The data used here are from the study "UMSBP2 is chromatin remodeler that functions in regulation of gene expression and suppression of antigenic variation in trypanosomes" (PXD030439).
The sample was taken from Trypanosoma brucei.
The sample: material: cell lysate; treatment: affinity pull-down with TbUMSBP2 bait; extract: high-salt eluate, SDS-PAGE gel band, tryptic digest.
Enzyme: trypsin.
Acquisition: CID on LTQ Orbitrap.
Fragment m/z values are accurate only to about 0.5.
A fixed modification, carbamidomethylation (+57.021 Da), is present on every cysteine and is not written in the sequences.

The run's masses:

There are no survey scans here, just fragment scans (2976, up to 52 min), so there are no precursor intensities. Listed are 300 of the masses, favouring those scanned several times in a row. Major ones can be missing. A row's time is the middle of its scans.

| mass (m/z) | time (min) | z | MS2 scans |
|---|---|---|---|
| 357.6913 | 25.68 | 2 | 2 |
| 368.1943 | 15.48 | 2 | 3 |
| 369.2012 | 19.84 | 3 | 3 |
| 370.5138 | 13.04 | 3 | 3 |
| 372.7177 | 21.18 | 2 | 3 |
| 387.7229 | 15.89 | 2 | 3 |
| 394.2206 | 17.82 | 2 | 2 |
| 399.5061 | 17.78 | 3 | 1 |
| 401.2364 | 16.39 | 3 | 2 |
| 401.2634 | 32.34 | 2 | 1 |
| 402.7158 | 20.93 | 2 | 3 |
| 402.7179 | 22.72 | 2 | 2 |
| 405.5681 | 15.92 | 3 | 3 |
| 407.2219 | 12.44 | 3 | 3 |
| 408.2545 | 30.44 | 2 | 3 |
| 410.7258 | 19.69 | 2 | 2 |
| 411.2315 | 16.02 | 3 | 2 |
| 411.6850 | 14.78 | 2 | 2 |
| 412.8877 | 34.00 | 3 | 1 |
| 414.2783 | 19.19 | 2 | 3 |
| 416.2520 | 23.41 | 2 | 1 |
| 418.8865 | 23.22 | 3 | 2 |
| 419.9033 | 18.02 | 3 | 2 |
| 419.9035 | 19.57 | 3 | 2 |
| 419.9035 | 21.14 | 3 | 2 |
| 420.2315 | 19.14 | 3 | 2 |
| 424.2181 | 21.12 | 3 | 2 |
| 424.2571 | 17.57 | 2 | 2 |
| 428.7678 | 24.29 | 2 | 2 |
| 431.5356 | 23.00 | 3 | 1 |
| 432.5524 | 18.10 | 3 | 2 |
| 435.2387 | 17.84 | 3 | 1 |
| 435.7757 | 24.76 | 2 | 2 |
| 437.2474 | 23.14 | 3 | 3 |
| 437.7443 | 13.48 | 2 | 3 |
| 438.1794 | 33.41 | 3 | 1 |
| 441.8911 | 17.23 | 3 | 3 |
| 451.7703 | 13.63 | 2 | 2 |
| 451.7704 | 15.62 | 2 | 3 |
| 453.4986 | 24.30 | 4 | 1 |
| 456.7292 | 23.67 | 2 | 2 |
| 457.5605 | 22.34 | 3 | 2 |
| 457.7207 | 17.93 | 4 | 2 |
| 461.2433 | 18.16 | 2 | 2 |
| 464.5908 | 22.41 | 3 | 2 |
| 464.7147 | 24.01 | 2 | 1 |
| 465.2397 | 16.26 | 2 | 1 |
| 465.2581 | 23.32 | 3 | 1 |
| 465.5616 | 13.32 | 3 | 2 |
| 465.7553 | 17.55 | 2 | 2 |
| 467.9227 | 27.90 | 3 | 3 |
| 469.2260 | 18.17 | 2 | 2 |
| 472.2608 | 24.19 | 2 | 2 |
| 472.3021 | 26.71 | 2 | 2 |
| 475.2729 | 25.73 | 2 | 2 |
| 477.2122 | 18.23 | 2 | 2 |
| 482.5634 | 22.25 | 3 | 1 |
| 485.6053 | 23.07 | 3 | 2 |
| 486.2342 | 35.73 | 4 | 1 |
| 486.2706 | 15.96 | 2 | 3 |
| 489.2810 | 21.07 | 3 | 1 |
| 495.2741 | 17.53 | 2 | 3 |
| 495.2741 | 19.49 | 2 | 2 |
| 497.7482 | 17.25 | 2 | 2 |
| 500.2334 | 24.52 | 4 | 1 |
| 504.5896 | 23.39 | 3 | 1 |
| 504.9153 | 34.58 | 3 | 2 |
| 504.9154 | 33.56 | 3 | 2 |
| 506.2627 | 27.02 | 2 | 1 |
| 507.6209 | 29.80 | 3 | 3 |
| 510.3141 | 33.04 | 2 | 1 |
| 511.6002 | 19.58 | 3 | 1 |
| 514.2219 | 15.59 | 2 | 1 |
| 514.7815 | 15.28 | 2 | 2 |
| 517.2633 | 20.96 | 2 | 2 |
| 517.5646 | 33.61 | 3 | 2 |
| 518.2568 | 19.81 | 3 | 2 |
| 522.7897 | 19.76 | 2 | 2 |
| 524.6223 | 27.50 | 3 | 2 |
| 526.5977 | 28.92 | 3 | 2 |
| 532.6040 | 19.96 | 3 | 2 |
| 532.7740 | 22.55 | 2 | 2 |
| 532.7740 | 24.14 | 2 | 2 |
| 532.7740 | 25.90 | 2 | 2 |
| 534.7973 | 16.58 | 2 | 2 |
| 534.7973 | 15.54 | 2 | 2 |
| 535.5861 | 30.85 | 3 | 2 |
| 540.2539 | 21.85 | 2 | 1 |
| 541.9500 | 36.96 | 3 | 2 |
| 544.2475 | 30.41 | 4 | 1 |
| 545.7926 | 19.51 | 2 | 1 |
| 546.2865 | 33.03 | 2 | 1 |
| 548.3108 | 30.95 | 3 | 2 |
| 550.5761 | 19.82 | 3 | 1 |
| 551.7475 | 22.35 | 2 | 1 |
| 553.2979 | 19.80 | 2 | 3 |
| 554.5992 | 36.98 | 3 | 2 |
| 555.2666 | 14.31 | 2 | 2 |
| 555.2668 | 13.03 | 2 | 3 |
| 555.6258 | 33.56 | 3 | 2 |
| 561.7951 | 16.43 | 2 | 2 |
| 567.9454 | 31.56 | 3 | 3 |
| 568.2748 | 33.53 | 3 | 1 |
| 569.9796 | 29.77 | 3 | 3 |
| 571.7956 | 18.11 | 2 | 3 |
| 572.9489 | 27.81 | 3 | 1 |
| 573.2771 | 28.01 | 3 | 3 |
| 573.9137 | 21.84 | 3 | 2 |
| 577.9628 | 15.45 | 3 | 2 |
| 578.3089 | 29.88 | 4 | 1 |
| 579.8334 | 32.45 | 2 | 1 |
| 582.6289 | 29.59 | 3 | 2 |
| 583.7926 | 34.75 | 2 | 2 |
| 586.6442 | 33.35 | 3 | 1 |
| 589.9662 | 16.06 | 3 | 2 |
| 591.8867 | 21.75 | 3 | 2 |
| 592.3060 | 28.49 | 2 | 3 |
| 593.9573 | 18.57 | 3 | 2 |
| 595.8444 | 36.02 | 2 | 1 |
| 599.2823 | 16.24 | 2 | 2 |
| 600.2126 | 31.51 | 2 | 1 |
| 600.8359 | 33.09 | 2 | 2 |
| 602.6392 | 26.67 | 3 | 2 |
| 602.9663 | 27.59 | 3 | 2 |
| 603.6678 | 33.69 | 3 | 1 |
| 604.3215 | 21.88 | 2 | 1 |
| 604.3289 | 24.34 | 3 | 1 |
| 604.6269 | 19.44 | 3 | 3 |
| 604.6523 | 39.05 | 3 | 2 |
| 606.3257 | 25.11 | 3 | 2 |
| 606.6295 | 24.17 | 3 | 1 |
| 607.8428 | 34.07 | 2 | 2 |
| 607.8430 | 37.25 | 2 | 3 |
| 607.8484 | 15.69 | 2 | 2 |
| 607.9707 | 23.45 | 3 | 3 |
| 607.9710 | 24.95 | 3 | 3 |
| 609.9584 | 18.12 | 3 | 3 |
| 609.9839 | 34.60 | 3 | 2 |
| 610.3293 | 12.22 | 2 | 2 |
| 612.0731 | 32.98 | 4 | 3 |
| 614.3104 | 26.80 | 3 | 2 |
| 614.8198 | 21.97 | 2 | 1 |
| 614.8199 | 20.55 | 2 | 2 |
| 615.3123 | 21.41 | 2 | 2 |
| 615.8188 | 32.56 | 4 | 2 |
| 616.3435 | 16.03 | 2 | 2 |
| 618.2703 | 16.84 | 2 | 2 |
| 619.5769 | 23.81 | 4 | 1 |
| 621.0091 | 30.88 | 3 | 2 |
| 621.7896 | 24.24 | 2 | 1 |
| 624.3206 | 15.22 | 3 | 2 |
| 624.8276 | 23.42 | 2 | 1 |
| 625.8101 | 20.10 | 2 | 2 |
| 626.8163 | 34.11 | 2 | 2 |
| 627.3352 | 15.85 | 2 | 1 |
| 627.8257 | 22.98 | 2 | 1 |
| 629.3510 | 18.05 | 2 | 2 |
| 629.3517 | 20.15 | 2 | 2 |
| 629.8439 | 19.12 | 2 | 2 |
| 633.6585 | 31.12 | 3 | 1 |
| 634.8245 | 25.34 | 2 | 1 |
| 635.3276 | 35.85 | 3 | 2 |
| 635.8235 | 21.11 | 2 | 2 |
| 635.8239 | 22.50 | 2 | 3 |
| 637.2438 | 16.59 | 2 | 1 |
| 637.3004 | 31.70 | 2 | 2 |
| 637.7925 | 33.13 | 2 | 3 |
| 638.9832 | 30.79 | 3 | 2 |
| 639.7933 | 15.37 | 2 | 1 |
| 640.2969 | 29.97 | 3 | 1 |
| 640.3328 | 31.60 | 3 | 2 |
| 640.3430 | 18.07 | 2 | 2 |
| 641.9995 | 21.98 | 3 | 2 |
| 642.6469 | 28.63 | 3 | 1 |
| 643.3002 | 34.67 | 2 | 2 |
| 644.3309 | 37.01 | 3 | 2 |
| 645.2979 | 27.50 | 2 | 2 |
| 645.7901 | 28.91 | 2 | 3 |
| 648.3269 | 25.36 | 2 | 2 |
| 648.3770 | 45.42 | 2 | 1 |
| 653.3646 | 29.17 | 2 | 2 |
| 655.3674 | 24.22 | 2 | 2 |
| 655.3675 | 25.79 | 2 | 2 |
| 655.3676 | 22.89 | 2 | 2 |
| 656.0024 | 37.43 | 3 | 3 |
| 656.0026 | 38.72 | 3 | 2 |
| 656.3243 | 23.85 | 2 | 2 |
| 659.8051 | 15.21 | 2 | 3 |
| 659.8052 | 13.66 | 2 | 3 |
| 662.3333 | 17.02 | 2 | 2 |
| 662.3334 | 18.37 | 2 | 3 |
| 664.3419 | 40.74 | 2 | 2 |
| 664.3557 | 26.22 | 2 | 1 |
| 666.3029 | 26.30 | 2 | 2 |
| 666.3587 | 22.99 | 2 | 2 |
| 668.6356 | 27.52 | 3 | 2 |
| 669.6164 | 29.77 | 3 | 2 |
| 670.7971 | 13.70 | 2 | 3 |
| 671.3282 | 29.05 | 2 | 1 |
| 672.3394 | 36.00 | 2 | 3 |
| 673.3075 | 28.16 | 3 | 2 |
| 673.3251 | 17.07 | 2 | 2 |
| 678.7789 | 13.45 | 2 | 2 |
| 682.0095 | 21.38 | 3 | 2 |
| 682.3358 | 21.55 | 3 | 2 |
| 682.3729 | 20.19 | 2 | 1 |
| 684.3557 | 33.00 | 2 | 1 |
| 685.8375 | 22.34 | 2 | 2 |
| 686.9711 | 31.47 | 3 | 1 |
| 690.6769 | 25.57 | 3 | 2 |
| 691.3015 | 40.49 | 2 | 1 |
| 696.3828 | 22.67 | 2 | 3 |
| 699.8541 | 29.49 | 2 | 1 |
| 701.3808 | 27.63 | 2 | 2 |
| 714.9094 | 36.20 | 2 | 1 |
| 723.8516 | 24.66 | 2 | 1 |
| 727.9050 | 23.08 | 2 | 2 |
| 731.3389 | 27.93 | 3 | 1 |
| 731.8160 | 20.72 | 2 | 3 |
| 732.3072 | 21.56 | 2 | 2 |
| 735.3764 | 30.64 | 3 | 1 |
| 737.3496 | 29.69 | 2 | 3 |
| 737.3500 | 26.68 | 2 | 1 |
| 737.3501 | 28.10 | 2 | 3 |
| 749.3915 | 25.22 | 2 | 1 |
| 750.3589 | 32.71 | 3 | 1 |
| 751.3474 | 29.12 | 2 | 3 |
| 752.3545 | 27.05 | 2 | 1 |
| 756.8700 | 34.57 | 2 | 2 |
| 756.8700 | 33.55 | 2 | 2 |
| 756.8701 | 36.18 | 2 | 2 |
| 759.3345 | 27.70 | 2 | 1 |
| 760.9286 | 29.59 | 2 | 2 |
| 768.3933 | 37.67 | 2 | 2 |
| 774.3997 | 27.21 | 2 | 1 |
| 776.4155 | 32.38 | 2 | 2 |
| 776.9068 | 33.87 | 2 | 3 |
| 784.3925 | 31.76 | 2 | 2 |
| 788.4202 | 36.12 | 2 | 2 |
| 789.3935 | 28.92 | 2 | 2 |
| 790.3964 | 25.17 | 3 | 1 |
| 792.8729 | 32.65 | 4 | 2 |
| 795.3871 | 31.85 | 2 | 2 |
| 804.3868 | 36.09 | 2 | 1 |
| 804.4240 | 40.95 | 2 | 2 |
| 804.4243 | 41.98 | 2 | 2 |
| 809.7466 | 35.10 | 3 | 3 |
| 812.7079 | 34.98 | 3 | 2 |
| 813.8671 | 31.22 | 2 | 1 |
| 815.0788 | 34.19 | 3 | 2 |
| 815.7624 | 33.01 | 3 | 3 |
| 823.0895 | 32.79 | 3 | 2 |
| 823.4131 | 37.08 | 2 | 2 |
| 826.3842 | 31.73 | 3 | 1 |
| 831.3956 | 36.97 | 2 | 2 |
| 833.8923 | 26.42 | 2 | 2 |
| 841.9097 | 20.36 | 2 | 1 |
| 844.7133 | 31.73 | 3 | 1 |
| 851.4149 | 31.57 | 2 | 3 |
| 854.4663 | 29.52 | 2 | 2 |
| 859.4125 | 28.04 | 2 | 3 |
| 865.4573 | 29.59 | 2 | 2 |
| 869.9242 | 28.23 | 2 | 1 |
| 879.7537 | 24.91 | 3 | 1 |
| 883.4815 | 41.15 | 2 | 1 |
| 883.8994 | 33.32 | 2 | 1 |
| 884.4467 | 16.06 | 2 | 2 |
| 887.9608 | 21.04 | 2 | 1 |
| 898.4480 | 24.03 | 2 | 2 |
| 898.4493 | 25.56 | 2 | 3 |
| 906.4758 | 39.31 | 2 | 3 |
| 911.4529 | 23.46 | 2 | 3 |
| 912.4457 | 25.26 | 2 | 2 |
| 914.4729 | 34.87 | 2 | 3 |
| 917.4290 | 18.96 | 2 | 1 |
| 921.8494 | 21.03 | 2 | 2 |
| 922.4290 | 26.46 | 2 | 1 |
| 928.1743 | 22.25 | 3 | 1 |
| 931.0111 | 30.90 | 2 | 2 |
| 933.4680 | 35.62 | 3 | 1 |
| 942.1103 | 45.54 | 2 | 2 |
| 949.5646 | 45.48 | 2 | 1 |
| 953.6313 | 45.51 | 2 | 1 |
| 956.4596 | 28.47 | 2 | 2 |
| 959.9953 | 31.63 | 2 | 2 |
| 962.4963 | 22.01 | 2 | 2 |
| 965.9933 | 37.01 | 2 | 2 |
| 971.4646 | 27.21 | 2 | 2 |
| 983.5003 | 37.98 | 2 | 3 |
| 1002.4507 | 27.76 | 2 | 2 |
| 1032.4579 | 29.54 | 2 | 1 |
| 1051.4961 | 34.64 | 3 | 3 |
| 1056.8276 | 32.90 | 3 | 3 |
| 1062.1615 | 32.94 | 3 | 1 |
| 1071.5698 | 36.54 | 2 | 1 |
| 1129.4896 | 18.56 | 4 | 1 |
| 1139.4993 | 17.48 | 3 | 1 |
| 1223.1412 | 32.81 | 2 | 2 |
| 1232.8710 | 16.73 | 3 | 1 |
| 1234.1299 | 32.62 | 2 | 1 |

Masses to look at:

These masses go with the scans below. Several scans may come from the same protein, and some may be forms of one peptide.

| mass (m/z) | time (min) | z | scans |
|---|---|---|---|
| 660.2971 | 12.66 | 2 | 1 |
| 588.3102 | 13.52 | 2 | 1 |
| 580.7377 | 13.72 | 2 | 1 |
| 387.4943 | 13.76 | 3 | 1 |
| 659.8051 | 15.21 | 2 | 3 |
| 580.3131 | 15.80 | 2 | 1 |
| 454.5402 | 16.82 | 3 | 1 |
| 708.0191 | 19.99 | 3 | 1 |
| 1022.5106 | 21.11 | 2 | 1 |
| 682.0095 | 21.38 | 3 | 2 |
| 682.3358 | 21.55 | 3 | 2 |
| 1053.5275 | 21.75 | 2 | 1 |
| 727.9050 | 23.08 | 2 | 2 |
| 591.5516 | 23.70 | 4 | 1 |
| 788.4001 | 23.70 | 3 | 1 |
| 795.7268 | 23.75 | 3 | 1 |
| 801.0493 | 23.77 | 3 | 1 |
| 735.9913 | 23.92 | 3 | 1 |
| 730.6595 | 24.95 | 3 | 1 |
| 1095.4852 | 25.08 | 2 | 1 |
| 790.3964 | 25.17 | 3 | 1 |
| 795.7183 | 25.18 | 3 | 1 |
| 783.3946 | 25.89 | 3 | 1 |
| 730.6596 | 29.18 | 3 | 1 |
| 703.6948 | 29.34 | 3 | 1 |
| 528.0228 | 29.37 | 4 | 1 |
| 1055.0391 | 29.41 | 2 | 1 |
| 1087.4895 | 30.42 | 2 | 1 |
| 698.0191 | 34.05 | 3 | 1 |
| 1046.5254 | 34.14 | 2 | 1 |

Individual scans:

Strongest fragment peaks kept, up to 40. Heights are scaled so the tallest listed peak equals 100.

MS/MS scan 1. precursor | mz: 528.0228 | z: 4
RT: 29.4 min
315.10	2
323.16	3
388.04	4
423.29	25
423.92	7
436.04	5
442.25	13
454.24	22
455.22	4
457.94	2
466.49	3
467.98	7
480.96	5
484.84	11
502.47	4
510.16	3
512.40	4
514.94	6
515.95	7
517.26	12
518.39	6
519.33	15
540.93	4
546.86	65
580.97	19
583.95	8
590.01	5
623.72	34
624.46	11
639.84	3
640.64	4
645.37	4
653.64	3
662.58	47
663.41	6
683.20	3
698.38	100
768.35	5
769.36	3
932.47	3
Explained peaks:
ion	m/z
y4	517.26
y5	645.37
y7++	423.29
y8++	480.96
y10++	580.97
y11++	662.58
y11+++	442.25
y12+++	484.84
y13+++	546.86
b4-H2O	454.24
b6-H2O	768.35
b7-NH3	932.47
y15+++ or b10-H2O++	623.72
Putative IDs: {"QLTEWKYVTDAEKENVR": "almost certain"}

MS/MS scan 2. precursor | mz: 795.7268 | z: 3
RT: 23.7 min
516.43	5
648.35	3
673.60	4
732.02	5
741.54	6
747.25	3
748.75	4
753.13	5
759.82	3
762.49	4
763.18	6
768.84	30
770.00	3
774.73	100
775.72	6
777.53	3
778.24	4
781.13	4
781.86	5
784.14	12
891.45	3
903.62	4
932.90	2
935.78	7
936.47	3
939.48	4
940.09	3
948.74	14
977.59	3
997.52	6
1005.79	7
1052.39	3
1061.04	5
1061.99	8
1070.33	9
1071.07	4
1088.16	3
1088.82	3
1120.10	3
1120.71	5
Explained peaks: -
Putative IDs: not identified

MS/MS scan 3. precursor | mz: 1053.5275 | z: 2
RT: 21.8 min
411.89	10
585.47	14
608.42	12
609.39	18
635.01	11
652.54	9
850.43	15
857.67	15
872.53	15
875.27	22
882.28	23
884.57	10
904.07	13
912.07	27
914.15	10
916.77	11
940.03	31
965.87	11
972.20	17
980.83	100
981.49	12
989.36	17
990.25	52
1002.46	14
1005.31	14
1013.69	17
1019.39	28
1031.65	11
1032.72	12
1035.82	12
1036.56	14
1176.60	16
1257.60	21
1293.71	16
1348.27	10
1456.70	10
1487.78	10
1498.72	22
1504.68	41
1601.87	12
Explained peaks:
ion	m/z
y6	608.42
y8	850.43
y12	1293.71
y14	1504.68
y17++	940.03
y18++	989.36
b9	1013.69
b13	1498.72
b16++	872.53
y11-H2O	1176.60
y14-NH3	1487.78
a8	884.57
b18++ or y18-H2O++	980.83
Putative IDs: {"KVMENPNVTKDELSASTDK": "almost certain"}

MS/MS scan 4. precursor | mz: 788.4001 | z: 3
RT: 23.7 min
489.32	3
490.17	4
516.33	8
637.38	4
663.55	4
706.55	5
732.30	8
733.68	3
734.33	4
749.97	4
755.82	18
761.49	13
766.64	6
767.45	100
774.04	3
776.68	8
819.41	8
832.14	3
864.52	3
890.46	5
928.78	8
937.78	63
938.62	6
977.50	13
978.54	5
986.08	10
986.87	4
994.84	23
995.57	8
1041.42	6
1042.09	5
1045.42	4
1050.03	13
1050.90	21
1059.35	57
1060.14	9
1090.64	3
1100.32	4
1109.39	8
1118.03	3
Explained peaks:
ion	m/z
y4	516.33
y7	819.41
y8	890.46
y9	977.50
y9++	489.32
y10	1090.64
y15++	832.14
y17++	937.78
y18++	994.84
y19++	1059.35
b4	490.17
b11++	637.38
b20++	1109.39
y19-H2O++	1050.03
y6 or y13++	732.30
y9 M+1	978.54
Putative IDs: {"VM(ox)ENPNVTKDELSASTDKLQK": "almost certain"}

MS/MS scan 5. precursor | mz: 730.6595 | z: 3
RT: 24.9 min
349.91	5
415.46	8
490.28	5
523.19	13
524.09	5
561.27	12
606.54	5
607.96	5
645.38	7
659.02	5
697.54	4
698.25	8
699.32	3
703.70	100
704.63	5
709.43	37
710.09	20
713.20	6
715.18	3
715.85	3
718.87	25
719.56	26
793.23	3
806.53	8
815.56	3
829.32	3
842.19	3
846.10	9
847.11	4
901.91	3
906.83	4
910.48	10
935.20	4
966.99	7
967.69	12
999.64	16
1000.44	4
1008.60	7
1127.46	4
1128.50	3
Explained peaks:
ion	m/z
y4	490.28
y5	561.27
y6	698.25
y7	829.32
y7++	415.46
y9++	523.19
y11++	659.02
y14++	846.10
y15++	910.48
y16++	966.99
b13++	815.56
b17++	1008.60
b9-H2O	1127.46
b13-H2O++	806.53
b17-H2O++	999.64
y6 M+1	699.32
b9-H2O M+1	1128.50
Putative IDs: {"EQIENM(ox)IRDSEMHAEADR": "almost certain"}

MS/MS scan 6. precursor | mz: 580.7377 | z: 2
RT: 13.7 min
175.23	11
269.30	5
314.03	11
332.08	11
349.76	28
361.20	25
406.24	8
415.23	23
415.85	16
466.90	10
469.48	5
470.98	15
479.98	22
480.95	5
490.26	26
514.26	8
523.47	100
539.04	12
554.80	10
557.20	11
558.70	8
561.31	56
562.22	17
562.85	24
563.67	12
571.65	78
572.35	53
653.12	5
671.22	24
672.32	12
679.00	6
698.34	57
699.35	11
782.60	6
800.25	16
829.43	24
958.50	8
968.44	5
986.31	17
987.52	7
Against scan 5, the neutral mass is about 1029.50 Da lighter. Recurring here: scan 5's y4, y5, y6, y7, y7++ and y9++.
Explained peaks:
ion	m/z
y1	175.23
y3	361.20
y4	490.26
y5	561.31
y6	698.34
y6++	349.76
y7	829.43
y7++	415.23
y8	958.50
y8++	479.98
y9++	523.47
b3	332.08
b6	671.22
b7	800.25
b9	986.31
y7-H2O++	406.24
y9-H2O++	514.26
b3-H2O	314.03
b6-H2O	653.12
b9-H2O	968.44
precursor-H2O++	571.65
y5 M+1	562.22
b6 M+1	672.32
y6 M+1	699.35
Putative IDs: {"DSEMHAEADR": "almost certain"}

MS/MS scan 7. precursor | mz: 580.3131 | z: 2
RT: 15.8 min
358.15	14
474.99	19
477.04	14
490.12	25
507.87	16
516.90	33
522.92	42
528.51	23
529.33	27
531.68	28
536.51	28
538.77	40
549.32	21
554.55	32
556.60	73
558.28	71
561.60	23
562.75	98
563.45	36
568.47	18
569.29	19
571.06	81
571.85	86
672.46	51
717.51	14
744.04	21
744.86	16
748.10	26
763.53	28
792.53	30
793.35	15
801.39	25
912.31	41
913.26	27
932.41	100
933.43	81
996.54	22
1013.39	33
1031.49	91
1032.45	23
Explained peaks:
ion	m/z
y5	558.28
y6	672.46
y7	801.39
y8	932.41
y9	1031.49
b8	912.31
b9	1013.39
b9-NH3	996.54
precursor-H2O++	571.06
b8 M+1	913.26
y9 M+1	1032.45
Putative IDs: {"KVMENPNVTK": "almost certain"}

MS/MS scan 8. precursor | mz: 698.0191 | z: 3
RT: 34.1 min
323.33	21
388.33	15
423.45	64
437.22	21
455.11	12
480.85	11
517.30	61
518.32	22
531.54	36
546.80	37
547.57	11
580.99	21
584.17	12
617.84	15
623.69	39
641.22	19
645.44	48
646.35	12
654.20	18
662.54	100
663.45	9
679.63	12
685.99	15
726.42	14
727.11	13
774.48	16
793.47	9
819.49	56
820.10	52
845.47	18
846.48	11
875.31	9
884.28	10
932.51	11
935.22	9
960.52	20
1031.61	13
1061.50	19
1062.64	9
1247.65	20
Compared with scan 1, the neutral mass is about 17.03 Da lighter. Recurring here: scan 1's y4, y5, y7++, y8++, y10++, y11++ and y13+++.
Explained peaks:
ion	m/z
y3	388.33
y4	517.30
y5	645.44
y5++	323.33
y6	774.48
y7	845.47
y7++	423.45
y8	960.52
y8++	480.85
y9	1061.50
y9++	531.54
y10++	580.99
y11++	662.54
y12++	726.42
y13++	819.49
y13+++	546.80
y14++	884.28
y15+++	623.69
b5	641.22
b7	932.51
b8	1031.61
b10	1247.65
b4-H2O	437.22
y4 M+1	518.32
y5 M+1	646.35
y7 M+1	846.48
y9 M+1	1062.64
Putative IDs: {"(pyro)-QLTEWKYVTDAEKENVR": "almost certain"}

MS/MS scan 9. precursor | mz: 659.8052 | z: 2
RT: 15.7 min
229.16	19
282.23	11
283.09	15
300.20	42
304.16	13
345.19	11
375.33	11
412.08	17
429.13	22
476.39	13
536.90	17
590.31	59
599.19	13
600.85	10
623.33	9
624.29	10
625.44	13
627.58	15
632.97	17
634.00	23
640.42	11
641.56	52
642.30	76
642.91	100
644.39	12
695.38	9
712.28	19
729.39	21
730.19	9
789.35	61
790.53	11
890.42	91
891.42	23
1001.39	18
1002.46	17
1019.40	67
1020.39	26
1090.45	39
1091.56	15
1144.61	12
Explained peaks:
ion	m/z
y2	304.16
y3	375.33
y4	476.39
y5	590.31
y7	789.35
y8	890.42
y9	1019.40
y10	1090.45
b2	229.16
b3	300.20
b4	429.13
b7	729.39
b11	1144.61
y6-NH3	644.39
y9-H2O	1001.39
b3-H2O	282.23
b3-NH3	283.09
b4-NH3	412.08
b6-H2O	640.42
b7-NH3	712.28
y7 M+1	790.53
y8 M+1	891.42
y9 M+1	1020.39
y10 M+1	1091.56
Putative IDs: {"NNAETQANTAER": "almost certain"}

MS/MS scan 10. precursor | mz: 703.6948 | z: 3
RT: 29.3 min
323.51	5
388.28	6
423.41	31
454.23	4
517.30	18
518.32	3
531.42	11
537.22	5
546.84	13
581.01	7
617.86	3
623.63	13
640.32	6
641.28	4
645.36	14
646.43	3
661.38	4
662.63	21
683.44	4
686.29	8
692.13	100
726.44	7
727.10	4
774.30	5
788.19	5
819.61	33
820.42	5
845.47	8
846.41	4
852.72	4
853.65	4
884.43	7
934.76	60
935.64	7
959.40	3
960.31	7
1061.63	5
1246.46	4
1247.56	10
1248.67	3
Same neutral mass as scan 1, in a different charge state and at about the same time. The peaks in common include that scan's y4, y5, y7++, y10++, y11++ and y13+++.
Explained peaks:
ion	m/z
y3	388.28
y4	517.30
y5	645.36
y6	774.30
y7	845.47
y7++	423.41
y9	1061.63
y9++	531.42
y10++	581.01
y11++	662.63
y12++	726.44
y13++	819.61
y13+++	546.84
y14++	884.43
y15++	934.76
b4-H2O	454.23
b5-H2O	640.32
b10-NH3	1247.56
y15+++ or b10-H2O++	623.63
y4 M+1	518.32
y5 M+1	646.43
y7 M+1	846.41
b10-NH3 M+1	1248.67
Putative IDs: {"QLTEWKYVTDAEKENVR": "almost certain"}

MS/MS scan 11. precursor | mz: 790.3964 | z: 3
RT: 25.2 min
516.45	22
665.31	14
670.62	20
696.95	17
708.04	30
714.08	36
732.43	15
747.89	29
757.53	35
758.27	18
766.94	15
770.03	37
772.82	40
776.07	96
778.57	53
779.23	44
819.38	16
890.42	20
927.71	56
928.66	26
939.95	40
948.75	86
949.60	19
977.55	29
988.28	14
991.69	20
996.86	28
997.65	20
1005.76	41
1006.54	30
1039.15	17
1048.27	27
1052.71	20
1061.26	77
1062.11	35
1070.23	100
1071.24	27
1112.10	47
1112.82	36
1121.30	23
Relative to scan 4, this peptide measures about 5.99 Da heavier. Recurring here: scan 4's y4, y8 and y9. Moved by the same mass, divided by the ion's charge: scan 4's b20++ to 1112.10.
Explained peaks:
ion	m/z
y4	516.45
y6	732.43
y8	890.42
y9	977.55
y17++	948.75
y18++	1005.76
y19++	1070.23
y19+++	714.08
y20+++	757.53
b12++	696.95
b14++	776.07
b17++	927.71
b18++	991.69
b19++	1048.27
b20++	1112.10
b14-H2O++	766.94
b19-H2O++	1039.15
y7 or b15++	819.38
Putative IDs: {"VMENPNVTKDELSASTDKLQK + a sodium ion in place of a proton (+21.982 Da) (site open)": "highly likely"}

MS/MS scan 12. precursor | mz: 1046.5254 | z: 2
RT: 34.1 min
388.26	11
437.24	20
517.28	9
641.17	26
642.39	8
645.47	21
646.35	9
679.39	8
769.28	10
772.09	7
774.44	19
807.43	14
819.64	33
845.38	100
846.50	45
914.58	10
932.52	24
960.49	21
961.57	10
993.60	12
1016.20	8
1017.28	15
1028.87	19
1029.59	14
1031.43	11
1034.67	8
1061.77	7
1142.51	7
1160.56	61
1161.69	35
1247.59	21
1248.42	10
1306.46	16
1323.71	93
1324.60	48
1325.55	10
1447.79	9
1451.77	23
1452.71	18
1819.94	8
The same neutral mass as scan 8, in a different charge state and at about the same time. The peaks in common include that scan's b10, y3, y4, y5, y6, y7, y8 and y13++.
Explained peaks:
ion	m/z
y3	388.26
y4	517.28
y5	645.47
y6	774.44
y7	845.38
y8	960.49
y10	1160.56
y11	1323.71
y12	1451.77
y13++	819.64
b5	641.17
b6	769.28
b7	932.52
b8	1031.43
b10	1247.59
b12	1447.79
y10-H2O	1142.51
b4-H2O	437.24
b7-H2O	914.58
y5 M+1	646.35
y7 M+1	846.50
y8 M+1	961.57
y10 M+1	1161.69
b10 M+1	1248.42
y11 M+1	1324.60
y12 M+1	1452.71
Putative IDs: {"(pyro)-QLTEWKYVTDAEKENVR": "almost certain"}

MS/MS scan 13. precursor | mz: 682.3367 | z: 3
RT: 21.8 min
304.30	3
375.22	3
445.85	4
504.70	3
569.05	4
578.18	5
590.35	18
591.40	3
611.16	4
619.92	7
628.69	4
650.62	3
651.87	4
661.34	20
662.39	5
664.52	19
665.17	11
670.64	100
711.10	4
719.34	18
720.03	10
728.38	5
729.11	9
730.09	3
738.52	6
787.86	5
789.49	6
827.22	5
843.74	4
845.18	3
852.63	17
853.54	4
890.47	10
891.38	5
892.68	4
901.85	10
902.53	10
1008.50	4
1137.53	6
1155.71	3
Explained peaks:
ion	m/z
y2	304.30
y3	375.22
y5	590.35
y6	661.34
y7	789.49
y8	890.47
y8++	445.85
y13++	738.52
y14++	787.86
y15++	852.63
y16++	901.85
b10	1155.71
b13++	728.38
b9-H2O	1008.50
b10-H2O	1137.53
b11-H2O++	619.92
b13-H2O++	719.34
y5 M+1	591.40
y6 M+1	662.39
y8 M+1	891.38
Putative IDs: {"ELVEVRNN(deam)AETQANTAER": "about even", "ELVEVRN(deam)NAETQANTAER": "about even"}
Localization is not certain.

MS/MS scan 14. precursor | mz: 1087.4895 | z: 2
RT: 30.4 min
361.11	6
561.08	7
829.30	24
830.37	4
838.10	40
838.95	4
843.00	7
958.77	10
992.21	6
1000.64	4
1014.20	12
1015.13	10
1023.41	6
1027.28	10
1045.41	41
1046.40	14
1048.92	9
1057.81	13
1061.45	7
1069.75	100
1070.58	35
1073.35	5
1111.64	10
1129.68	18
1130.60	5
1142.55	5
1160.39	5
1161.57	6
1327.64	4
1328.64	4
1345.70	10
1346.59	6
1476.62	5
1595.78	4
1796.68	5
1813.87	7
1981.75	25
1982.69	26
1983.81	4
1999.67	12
Relative to scan 5, the neutral mass is about 15.99 Da lighter. Shared peaks include that scan's y5 and y7. Shifted by that mass, divided by the ion's charge: that scan's b17++ to 1000.64, y14++ to 838.10.
Explained peaks:
ion	m/z
y3	361.11
y5	561.08
y7	829.30
y9	1045.41
y10	1160.39
y14++	838.10
y17++	1023.41
b9	1129.68
b11	1345.70
b12	1476.62
b14++	843.00
b15	1813.87
b17	1999.67
b17++	1000.64
y9-H2O	1027.28
y10-H2O	1142.55
b9-H2O	1111.64
b11-H2O	1327.64
b13-H2O	1595.78
b15-NH3	1796.68
b17-H2O	1981.75
y17-H2O++ or b8	1014.20
y9 M+1	1046.40
b9 M+1	1130.60
b11 M+1	1346.59
b17-H2O M+1	1982.69
Putative IDs: {"EQIENMIRDSEMHAEADR": "almost certain"}

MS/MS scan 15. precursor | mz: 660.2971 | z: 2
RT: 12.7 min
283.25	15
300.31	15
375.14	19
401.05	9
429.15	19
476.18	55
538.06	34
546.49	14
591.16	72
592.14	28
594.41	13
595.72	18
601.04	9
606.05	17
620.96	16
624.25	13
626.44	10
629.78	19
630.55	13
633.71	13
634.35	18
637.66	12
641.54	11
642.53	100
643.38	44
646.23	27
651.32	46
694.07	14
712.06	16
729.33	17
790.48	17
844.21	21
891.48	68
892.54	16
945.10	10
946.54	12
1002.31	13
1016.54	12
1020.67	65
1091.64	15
Against scan 9, the neutral mass is about 0.98 Da heavier. The peaks in common include that scan's b3, b4, b7, y3 and y4.
Explained peaks:
ion	m/z
y3	375.14
y4	476.18
y5	591.16
y7	790.48
y8	891.48
y9	1020.67
y10	1091.64
y10++	546.49
b3	300.31
b4	429.15
b7	729.33
b8	844.21
b10	1016.54
b3-NH3	283.25
a4	401.05
precursor-H2O++	651.32
y5 M+1	592.14
y8 M+1	892.54
Putative IDs: {"NNAETQAN(deam)TAER": "almost certain"}

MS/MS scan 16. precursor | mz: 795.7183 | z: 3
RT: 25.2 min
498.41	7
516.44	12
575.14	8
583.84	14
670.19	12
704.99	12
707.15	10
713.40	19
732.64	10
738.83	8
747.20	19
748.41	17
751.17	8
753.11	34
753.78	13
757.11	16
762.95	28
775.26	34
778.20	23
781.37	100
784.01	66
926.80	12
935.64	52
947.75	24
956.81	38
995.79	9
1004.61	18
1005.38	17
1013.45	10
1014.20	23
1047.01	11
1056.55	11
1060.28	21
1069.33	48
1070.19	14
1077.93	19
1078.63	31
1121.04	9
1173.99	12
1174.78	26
Explained peaks:
ion	m/z
y4	516.44
y6	732.64
y13++	751.17
y17++	956.81
y19++	1077.93
y20+++	762.95
b12++	704.99
b14++	784.01
b17++	935.64
b20+++	747.20
y4-H2O	498.41
b19-H2O++	1047.01
b9 or y18++	1013.45
Putative IDs: {"VMENPNVTKDELSASTDKLQK + a calcium ion in place of two protons (+37.947 Da) (site open)": "about even"}

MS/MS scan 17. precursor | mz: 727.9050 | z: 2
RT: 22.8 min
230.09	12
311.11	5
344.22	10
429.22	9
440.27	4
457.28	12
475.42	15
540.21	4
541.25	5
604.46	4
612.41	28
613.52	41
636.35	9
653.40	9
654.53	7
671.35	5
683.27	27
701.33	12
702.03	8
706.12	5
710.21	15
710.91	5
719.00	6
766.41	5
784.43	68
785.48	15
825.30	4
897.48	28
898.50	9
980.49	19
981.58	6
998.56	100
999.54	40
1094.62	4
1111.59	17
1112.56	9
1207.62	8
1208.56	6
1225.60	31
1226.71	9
Explained peaks:
ion	m/z
y5	475.42
y6	612.41
y7	683.27
y8	784.43
y9	897.48
y10	998.56
y11	1111.59
y12	1225.60
y12++	613.52
b2	230.09
b6	671.35
b9	980.49
b12	1207.62
y8-H2O	766.41
b5-H2O	540.21
b5-NH3	541.25
b6-H2O	653.40
b8-H2O	825.30
a4	429.22
b3 or y3-NH3	344.22
b4 or y5-H2O	457.28
precursor-H2O++	719.00
y8 M+1	785.48
y9 M+1	898.50
y10 M+1	999.54
y11 M+1	1112.56
y12 M+1	1226.71
Putative IDs: {"TQNITITAHGGLTK": "almost certain"}

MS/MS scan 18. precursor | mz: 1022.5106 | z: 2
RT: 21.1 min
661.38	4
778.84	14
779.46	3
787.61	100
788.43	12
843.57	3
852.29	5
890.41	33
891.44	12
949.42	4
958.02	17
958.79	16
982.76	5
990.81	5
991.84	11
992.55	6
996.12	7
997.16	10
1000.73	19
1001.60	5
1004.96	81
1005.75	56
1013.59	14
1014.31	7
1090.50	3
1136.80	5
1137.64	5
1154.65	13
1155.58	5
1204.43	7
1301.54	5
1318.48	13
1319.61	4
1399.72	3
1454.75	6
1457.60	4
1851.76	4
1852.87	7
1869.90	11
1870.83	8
Against scan 9, the neutral mass is about 725.41 Da heavier. The peaks in common include scan 9's y8 and y10. Moved by the same mass: that scan's b4 to 1154.65 (b10 here), b7 to 1454.75 (b13 here), b11 to 1869.90 (b17 here).
Explained peaks:
ion	m/z
y6	661.38
y8	890.41
y10	1090.50
y11	1204.43
y12	1318.48
y14++	787.61
y17++	958.02
b10	1154.65
b13	1454.75
b17	1869.90
y12-NH3	1301.54
y13-NH3	1457.60
b17-H2O	1851.76
b17-NH3	1852.87
y14-H2O++ or y14-NH3++	778.84
precursor-H2O++	1013.59
y8 M+1	891.44
b10 M+1	1155.58
y12 M+1	1319.61
b17 M+1	1870.83
Putative IDs: {"ELVEVRNNAETQANTAER": "almost certain"}

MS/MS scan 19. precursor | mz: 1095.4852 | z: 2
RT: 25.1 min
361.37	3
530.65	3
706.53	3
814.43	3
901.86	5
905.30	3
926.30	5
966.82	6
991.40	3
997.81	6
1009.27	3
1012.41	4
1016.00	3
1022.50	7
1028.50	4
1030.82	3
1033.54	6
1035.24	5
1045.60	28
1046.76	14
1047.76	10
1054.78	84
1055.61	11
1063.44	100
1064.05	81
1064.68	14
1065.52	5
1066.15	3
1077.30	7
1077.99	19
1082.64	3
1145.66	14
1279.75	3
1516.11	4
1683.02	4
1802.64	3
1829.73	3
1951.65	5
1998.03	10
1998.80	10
Against scan 14, this peptide measures about 15.99 Da heavier. The peaks in common include that scan's y3 and y9. Moved by the same mass: scan 14's b9 to 1145.66, b15 to 1829.73.
Explained peaks:
ion	m/z
y3	361.37
y9	1045.60
y16++	966.82
b9	1145.66
b15	1829.73
y9-NH3	1028.50
y12-H2O++	706.53
y15-NH3	1802.64
b8-H2O	1012.41
b17-H2O	1998.03
y9 M+1	1046.76
Putative IDs: {"EQIENM(ox)IRDSEMHAEADR": "about even"}

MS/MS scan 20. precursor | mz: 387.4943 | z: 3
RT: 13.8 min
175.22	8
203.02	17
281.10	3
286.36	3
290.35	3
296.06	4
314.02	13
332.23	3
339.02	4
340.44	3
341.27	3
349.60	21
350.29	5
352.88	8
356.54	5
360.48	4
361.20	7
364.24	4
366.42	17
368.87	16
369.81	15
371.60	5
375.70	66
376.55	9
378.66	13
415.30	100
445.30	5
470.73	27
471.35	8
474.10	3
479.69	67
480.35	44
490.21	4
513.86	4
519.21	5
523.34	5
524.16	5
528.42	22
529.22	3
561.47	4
Same neutral mass as scan 6, at another charge and at about the same time. Recurring here: that scan's b3, y3, y4, y7++, y8++ and y9++.
Explained peaks:
ion	m/z
y3	361.20
y4	490.21
y5++	281.10
y7++	415.30
y8++	479.69
y9++	523.34
b2	203.02
b3	332.23
y8-H2O++	470.73
b3-H2O	314.02
y6++ or y9+++	349.60
Putative IDs: {"DSEMHAEADR": "almost certain"}

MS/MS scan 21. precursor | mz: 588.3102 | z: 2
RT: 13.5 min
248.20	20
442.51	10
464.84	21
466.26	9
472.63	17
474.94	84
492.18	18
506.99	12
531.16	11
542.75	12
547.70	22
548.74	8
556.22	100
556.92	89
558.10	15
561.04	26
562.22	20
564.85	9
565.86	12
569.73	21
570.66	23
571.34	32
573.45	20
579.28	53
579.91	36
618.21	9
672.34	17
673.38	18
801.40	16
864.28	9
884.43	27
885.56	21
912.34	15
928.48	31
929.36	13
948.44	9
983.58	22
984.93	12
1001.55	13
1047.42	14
Compared with scan 7, the neutral mass is about 15.99 Da heavier. Shared peaks include scan 7's y6 and y7. Shifted by that mass: that scan's b8 to 928.48, y8 to 948.44, y9 to 1047.42.
Explained peaks:
ion	m/z
y2	248.20
y6	672.34
y7	801.40
y8	948.44
y8++	474.94
y9	1047.42
b5	618.21
b8	928.48
b8++	464.84
precursor-H2O++	579.28
b8 M+1	929.36
Putative IDs: {"KVM(ox)ENPNVTK": "almost certain"}

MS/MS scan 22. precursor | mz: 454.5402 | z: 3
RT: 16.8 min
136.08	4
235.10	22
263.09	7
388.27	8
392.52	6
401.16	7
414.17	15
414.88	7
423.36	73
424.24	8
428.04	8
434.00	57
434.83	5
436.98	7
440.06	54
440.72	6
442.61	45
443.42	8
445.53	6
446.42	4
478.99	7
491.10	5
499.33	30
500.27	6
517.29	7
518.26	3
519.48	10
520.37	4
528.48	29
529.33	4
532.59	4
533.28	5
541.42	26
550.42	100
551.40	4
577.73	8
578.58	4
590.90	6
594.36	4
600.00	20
Explained peaks:
ion	m/z
y3	388.27
y4	517.29
y7++	442.61
y9++	550.42
y10++	600.00
b2	263.09
b7++	423.36
b10++	594.36
y9-H2O++	541.42
b7-H2O++	414.17
a2	235.10
Putative IDs: {"YVTDAEKENVR, carrying a calcium ion in place of two protons (+37.947 Da) at an undetermined site": "highly likely"}

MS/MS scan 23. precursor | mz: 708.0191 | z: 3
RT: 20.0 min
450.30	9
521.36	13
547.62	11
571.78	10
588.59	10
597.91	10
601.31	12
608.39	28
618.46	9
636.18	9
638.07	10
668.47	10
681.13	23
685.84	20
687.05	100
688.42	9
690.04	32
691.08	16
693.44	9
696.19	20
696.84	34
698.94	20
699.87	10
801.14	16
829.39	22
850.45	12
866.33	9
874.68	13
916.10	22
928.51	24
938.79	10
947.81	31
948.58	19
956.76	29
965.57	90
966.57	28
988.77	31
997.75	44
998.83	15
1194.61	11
Against scan 3, this peptide measures about 16.00 Da heavier. Shared peaks include scan 3's y6 and y8. Moved by the same mass, divided by the ion's charge: scan 3's y17++ to 947.81, y18++ to 997.75.
Explained peaks:
ion	m/z
y4	450.30
y5	521.36
y6	608.39
y8	850.45
y9	965.57
y10++	547.62
y11	1194.61
y11++	597.91
y16++	874.68
y17++	947.81
y18++	997.75
b5	618.46
b7	829.39
b8	928.51
b18++	988.77
b5-NH3	601.31
y9 M+1	966.57
Putative IDs: {"KVM(ox)ENPNVTKDELSASTDK": "almost certain"}

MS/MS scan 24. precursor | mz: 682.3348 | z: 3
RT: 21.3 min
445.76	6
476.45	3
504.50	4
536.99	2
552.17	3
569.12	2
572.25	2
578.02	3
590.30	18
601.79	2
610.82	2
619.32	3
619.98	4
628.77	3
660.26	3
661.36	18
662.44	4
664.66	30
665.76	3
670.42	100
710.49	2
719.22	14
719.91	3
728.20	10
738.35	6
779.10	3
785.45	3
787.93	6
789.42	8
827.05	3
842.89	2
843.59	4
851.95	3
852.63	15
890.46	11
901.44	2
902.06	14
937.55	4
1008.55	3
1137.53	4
Relative to scan 18, the neutral mass is about 0.98 Da heavier. The peaks in common include scan 18's y6, y8 and y14++.
Explained peaks:
ion	m/z
y5	590.30
y6	661.36
y7	789.42
y8	890.46
y8++	445.76
y12++	660.26
y13++	738.35
y14++	787.93
y15++	852.63
y16++	902.06
b11++	628.77
b13++	728.20
b14++	785.45
b8-H2O	937.55
b9-H2O	1008.55
y6 M+1	662.44
Putative IDs: {"ELVEVRNN(deam)AETQANTAER": "about even", "ELVEVRN(deam)NAETQANTAER": "about even"}
Localization is not certain.

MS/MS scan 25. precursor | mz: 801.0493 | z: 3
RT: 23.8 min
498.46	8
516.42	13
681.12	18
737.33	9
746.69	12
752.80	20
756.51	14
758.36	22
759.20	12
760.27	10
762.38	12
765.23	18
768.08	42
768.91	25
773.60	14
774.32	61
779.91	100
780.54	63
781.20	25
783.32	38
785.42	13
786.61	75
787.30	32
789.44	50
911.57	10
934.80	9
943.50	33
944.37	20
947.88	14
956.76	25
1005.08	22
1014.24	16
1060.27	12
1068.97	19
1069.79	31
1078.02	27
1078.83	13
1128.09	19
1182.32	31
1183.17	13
Explained peaks:
ion	m/z
y4	516.42
y17++	956.76
y19++	1078.02
y20+++	768.08
b10	1182.32
b13++	756.51
b17++	943.50
b20++	1128.09
b10 M+1	1183.17
Putative IDs: {"VM(ox)ENPNVTKDELSASTDKLQK, carrying a calcium ion in place of two protons (+37.947 Da) at an undetermined site": "about even"}

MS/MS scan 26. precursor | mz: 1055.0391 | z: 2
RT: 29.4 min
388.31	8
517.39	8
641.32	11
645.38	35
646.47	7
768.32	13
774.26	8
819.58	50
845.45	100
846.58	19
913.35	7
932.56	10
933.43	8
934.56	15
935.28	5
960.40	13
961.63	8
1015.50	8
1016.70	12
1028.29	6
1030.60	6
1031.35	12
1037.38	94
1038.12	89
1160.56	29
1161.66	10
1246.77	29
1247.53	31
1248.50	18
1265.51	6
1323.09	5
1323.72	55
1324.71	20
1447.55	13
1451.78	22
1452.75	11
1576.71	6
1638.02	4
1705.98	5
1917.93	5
Same neutral mass as scan 10, in a different charge state and at about the same time. The peaks in common include scan 10's y3, y4, y5, y6, y7, y13++ and y15++.
Explained peaks:
ion	m/z
y3	388.31
y4	517.39
y5	645.38
y6	774.26
y7	845.45
y8	960.40
y10	1160.56
y11	1323.72
y12	1451.78
y13	1638.02
y13++	819.58
y15++	934.56
b5-NH3	641.32
b6-H2O	768.32
b7-NH3	932.56
b8-H2O	1030.60
b10-NH3	1247.53
b12-NH3	1447.55
b16-NH3	1917.93
y5 M+1	646.47
y7 M+1	846.58
y10 M+1	1161.66
b10-NH3 M+1	1248.50
y11 M+1	1324.71
y12 M+1	1452.75
Putative IDs: {"QLTEWKYVTDAEKENVR": "almost certain"}

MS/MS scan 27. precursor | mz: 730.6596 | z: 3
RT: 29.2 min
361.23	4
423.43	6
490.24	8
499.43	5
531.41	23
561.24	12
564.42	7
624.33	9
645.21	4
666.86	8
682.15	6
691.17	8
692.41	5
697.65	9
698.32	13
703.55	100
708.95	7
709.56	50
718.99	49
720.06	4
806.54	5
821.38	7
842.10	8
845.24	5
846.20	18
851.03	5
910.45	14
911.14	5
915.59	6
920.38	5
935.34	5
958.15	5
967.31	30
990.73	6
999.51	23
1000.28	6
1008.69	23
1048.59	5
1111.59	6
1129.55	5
Same precursor as scan 5, but 4 min later. A modification may sit on another residue here, which would move the fragments between the two sites. Recurring here: scan 5's b17++, y4, y5, y6, y14++, y15++ and y16++.
Explained peaks:
ion	m/z
y3	361.23
y4	490.24
y5	561.24
y6	698.32
y7	845.24
y7++	423.43
y9++	531.41
y14++	846.20
y15++	910.45
y16++	967.31
b9	1129.55
b14++	851.03
b15++	915.59
b17++	1008.69
b9-H2O	1111.59
b17-H2O++	999.51
Putative IDs: {"EQIENMIRDSEM(ox)HAEADR": "almost certain"}

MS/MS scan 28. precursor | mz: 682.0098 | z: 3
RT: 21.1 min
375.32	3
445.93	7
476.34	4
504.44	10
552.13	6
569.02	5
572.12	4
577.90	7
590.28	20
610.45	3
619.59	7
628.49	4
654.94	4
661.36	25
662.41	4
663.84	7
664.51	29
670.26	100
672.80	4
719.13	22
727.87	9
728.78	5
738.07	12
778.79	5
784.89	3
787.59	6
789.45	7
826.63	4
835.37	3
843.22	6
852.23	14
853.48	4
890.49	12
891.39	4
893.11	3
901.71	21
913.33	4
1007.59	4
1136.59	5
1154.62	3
The same neutral mass as scan 18, at another charge and at about the same time. The peaks in common include scan 18's b10, y6, y8 and y14++.
Explained peaks:
ion	m/z
y3	375.32
y4	476.34
y5	590.28
y6	661.36
y7	789.45
y8	890.49
y8++	445.93
y13++	738.07
y14++	787.59
y15++	852.23
y16++	901.71
b10	1154.62
b10++	577.90
b11++	628.49
b13++	727.87
b14++	784.89
b15++	835.37
b9-H2O	1007.59
b9-H2O++	504.44
b10-H2O	1136.59
b13-H2O++	719.13
y6 M+1	662.41
y8 M+1	891.39
Putative IDs: {"ELVEVRNNAETQANTAER": "almost certain"}

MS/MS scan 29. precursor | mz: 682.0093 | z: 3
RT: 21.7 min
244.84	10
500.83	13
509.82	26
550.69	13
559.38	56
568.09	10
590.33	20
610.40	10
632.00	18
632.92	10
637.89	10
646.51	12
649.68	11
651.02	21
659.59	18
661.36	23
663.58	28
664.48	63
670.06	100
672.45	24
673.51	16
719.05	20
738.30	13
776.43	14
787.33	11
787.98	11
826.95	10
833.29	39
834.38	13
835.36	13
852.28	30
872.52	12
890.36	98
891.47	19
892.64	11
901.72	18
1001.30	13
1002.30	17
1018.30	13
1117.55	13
Same neutral mass as scan 18, at another charge. The peaks in common include scan 18's y6, y8 and y14++.
Explained peaks:
ion	m/z
y5	590.33
y6	661.36
y8	890.36
y13++	738.30
y14++	787.33
y15++	852.28
y16++	901.72
b15++	835.36
y8-H2O	872.52
y12-H2O++	651.02
b13-H2O++	719.05
y8 M+1	891.47
Putative IDs: {"ELVEVRNNAETQANTAER": "almost certain"}

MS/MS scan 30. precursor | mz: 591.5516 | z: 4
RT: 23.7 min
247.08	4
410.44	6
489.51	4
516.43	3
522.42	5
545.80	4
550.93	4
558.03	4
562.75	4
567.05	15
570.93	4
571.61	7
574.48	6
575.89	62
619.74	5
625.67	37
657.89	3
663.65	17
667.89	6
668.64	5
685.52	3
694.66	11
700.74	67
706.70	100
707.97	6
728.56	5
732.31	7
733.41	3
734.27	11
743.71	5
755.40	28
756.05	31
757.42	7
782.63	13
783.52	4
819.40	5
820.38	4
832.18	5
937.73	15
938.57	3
Same neutral mass as scan 4, at another charge and at about the same time. The peaks in common include scan 4's y4, y7, y15++ and y17++.
Explained peaks:
ion	m/z
y4	516.43
y7	819.40
y10++	545.80
y12++	667.89
y14++	782.63
y15++	832.18
y17++	937.73
y17+++	625.67
y18+++	663.65
y19+++	706.70
y20+++	755.40
b2	247.08
Putative IDs: {"VM(ox)ENPNVTKDELSASTDKLQK": "almost certain"}

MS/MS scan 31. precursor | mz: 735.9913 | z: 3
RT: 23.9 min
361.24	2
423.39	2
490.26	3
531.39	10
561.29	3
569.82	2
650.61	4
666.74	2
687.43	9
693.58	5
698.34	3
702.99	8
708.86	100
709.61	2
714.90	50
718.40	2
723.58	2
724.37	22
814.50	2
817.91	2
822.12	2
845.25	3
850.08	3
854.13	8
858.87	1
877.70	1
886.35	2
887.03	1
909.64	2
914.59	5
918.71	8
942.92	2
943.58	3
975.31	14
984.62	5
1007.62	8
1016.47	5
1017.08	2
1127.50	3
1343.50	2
Relative to scan 27, the neutral mass is about 16.00 Da heavier. The peaks in common include that scan's y3, y4, y5, y6, y7++ and y9++. Shifted by that mass, divided by the ion's charge: that scan's b17++ to 1016.47, y14++ to 854.13, y15++ to 918.71, y16++ to 975.31.
Explained peaks:
ion	m/z
y3	361.24
y4	490.26
y5	561.29
y6	698.34
y7++	423.39
y9++	531.39
y11++	666.74
y14++	854.13
y15++	918.71
y16++	975.31
y16+++	650.61
b17++	1016.47
b9-H2O	1127.50
b14-H2O++	850.08
b15-H2O++	914.59
b17-H2O++	1007.62
y17-H2O+++ or y17-NH3+++	687.43
Putative IDs: {"EQIENM(ox)IRDSEM(ox)HAEADR": "almost certain"}

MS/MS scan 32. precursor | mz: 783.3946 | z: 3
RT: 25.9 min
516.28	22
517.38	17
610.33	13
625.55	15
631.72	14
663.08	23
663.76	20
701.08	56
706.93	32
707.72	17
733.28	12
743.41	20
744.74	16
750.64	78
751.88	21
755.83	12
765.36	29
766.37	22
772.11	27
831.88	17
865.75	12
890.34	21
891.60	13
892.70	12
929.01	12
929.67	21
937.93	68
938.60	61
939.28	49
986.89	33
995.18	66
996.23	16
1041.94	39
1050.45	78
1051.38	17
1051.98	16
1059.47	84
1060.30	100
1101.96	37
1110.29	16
Against scan 30, the neutral mass is about 15.02 Da lighter. Recurring here: scan 30's y4, y15++, y17++ and y19+++. Shifted by that mass, divided by the ion's charge: scan 30's y20+++ to 750.64.
Explained peaks:
ion	m/z
y4	516.28
y8	890.34
y11++	610.33
y15++	831.88
y17++	937.93
y18++	995.18
y19++	1059.47
y19+++	706.93
y20+++	750.64
b14++	765.36
b20++	1101.96
Putative IDs: {"VMENPN(deam)VTKDELSASTDKLQK": "more likely than not", "VMEN(deam)PNVTKDELSASTDKLQK": "less likely"}
Localization is not certain.

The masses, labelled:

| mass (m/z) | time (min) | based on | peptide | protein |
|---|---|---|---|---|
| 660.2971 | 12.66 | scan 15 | NNAETQAN(deam)TAER | Tb06.4F7.750 |
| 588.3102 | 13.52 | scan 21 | KVM(ox)ENPNVTK | Tb06.4F7.750 |
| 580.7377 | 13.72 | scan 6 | DSEMHAEADR | Tb06.4F7.750 |
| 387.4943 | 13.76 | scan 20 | DSEMHAEADR | Tb06.4F7.750 |
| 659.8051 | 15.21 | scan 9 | NNAETQANTAER | Tb06.4F7.750 |
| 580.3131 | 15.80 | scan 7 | KVMENPNVTK | Tb06.4F7.750 |
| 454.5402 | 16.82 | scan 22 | YVTDAEKENVR plus a calcium ion in place of two protons (+37.947 Da), site not determined | Tb06.4F7.750 |
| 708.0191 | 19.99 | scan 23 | KVM(ox)ENPNVTKDELSASTDK | Tb06.4F7.750 |
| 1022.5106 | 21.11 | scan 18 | ELVEVRNNAETQANTAER | Tb06.4F7.750 |
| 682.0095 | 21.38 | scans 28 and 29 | ELVEVRNNAETQANTAER | Tb06.4F7.750 |
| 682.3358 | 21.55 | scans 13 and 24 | ELVEVRNN(deam)AETQANTAER (site uncertain) | Tb06.4F7.750 |
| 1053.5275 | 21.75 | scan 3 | KVMENPNVTKDELSASTDK | Tb06.4F7.750 |
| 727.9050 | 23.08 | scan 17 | TQNITITAHGGLTK | Tb06.4F7.750 |
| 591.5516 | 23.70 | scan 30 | VM(ox)ENPNVTKDELSASTDKLQK | Tb06.4F7.750 |
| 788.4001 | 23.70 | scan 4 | VM(ox)ENPNVTKDELSASTDKLQK | Tb06.4F7.750 |
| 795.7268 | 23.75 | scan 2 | no label | - |
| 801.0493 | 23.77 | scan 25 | VM(ox)ENPNVTKDELSASTDKLQK and a calcium ion in place of two protons (+37.947 Da), position not fixed by the fragments (only a guess) | Tb06.4F7.750, if the peptide is right |
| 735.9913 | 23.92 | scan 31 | EQIENM(ox)IRDSEM(ox)HAEADR | Tb06.4F7.750 |
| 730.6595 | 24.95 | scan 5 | EQIENM(ox)IRDSEMHAEADR | Tb06.4F7.750 |
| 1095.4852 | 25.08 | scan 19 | EQIENM(ox)IRDSEMHAEADR (uncertain) | Tb06.4F7.750, if the peptide is right |
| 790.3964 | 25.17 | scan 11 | VMENPNVTKDELSASTDKLQK with a sodium ion in place of a proton (+21.982 Da) (unlocalised) | Tb06.4F7.750 |
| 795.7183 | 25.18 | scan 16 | VMENPNVTKDELSASTDKLQK with a calcium ion in place of two protons (+37.947 Da); the site is not settled (only a guess) | Tb06.4F7.750, if the peptide is right |
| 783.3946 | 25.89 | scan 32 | VMENPN(deam)VTKDELSASTDKLQK (site uncertain) | Tb06.4F7.750 |
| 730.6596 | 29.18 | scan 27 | EQIENMIRDSEM(ox)HAEADR | Tb06.4F7.750 |
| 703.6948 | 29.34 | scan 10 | QLTEWKYVTDAEKENVR | Tb06.4F7.750 |
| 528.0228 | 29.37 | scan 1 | QLTEWKYVTDAEKENVR | Tb06.4F7.750 |
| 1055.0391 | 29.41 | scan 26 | QLTEWKYVTDAEKENVR | Tb06.4F7.750 |
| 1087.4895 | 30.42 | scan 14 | EQIENMIRDSEMHAEADR | Tb06.4F7.750 |
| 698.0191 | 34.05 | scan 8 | (pyro)-QLTEWKYVTDAEKENVR | Tb06.4F7.750 |
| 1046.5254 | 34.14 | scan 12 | (pyro)-QLTEWKYVTDAEKENVR | Tb06.4F7.750 |

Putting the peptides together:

- Scans 1, 3, 4, 5, 6, 7, 8, 9, 10, 11, 12, 13, 14, 15, 17, 18, 20, 21, 22, 23, 24, 26, 27, 28, 29, 30, 31 and 32: 10 peptides of Heat shock 70 kDa protein, mitochondrial, putative (Tb06.4F7.750, Q585X3). These scans cover residues 516-547, 551-585 and 593-614 of its 657 residues. Scans 16, 19 and 25 may belong here too.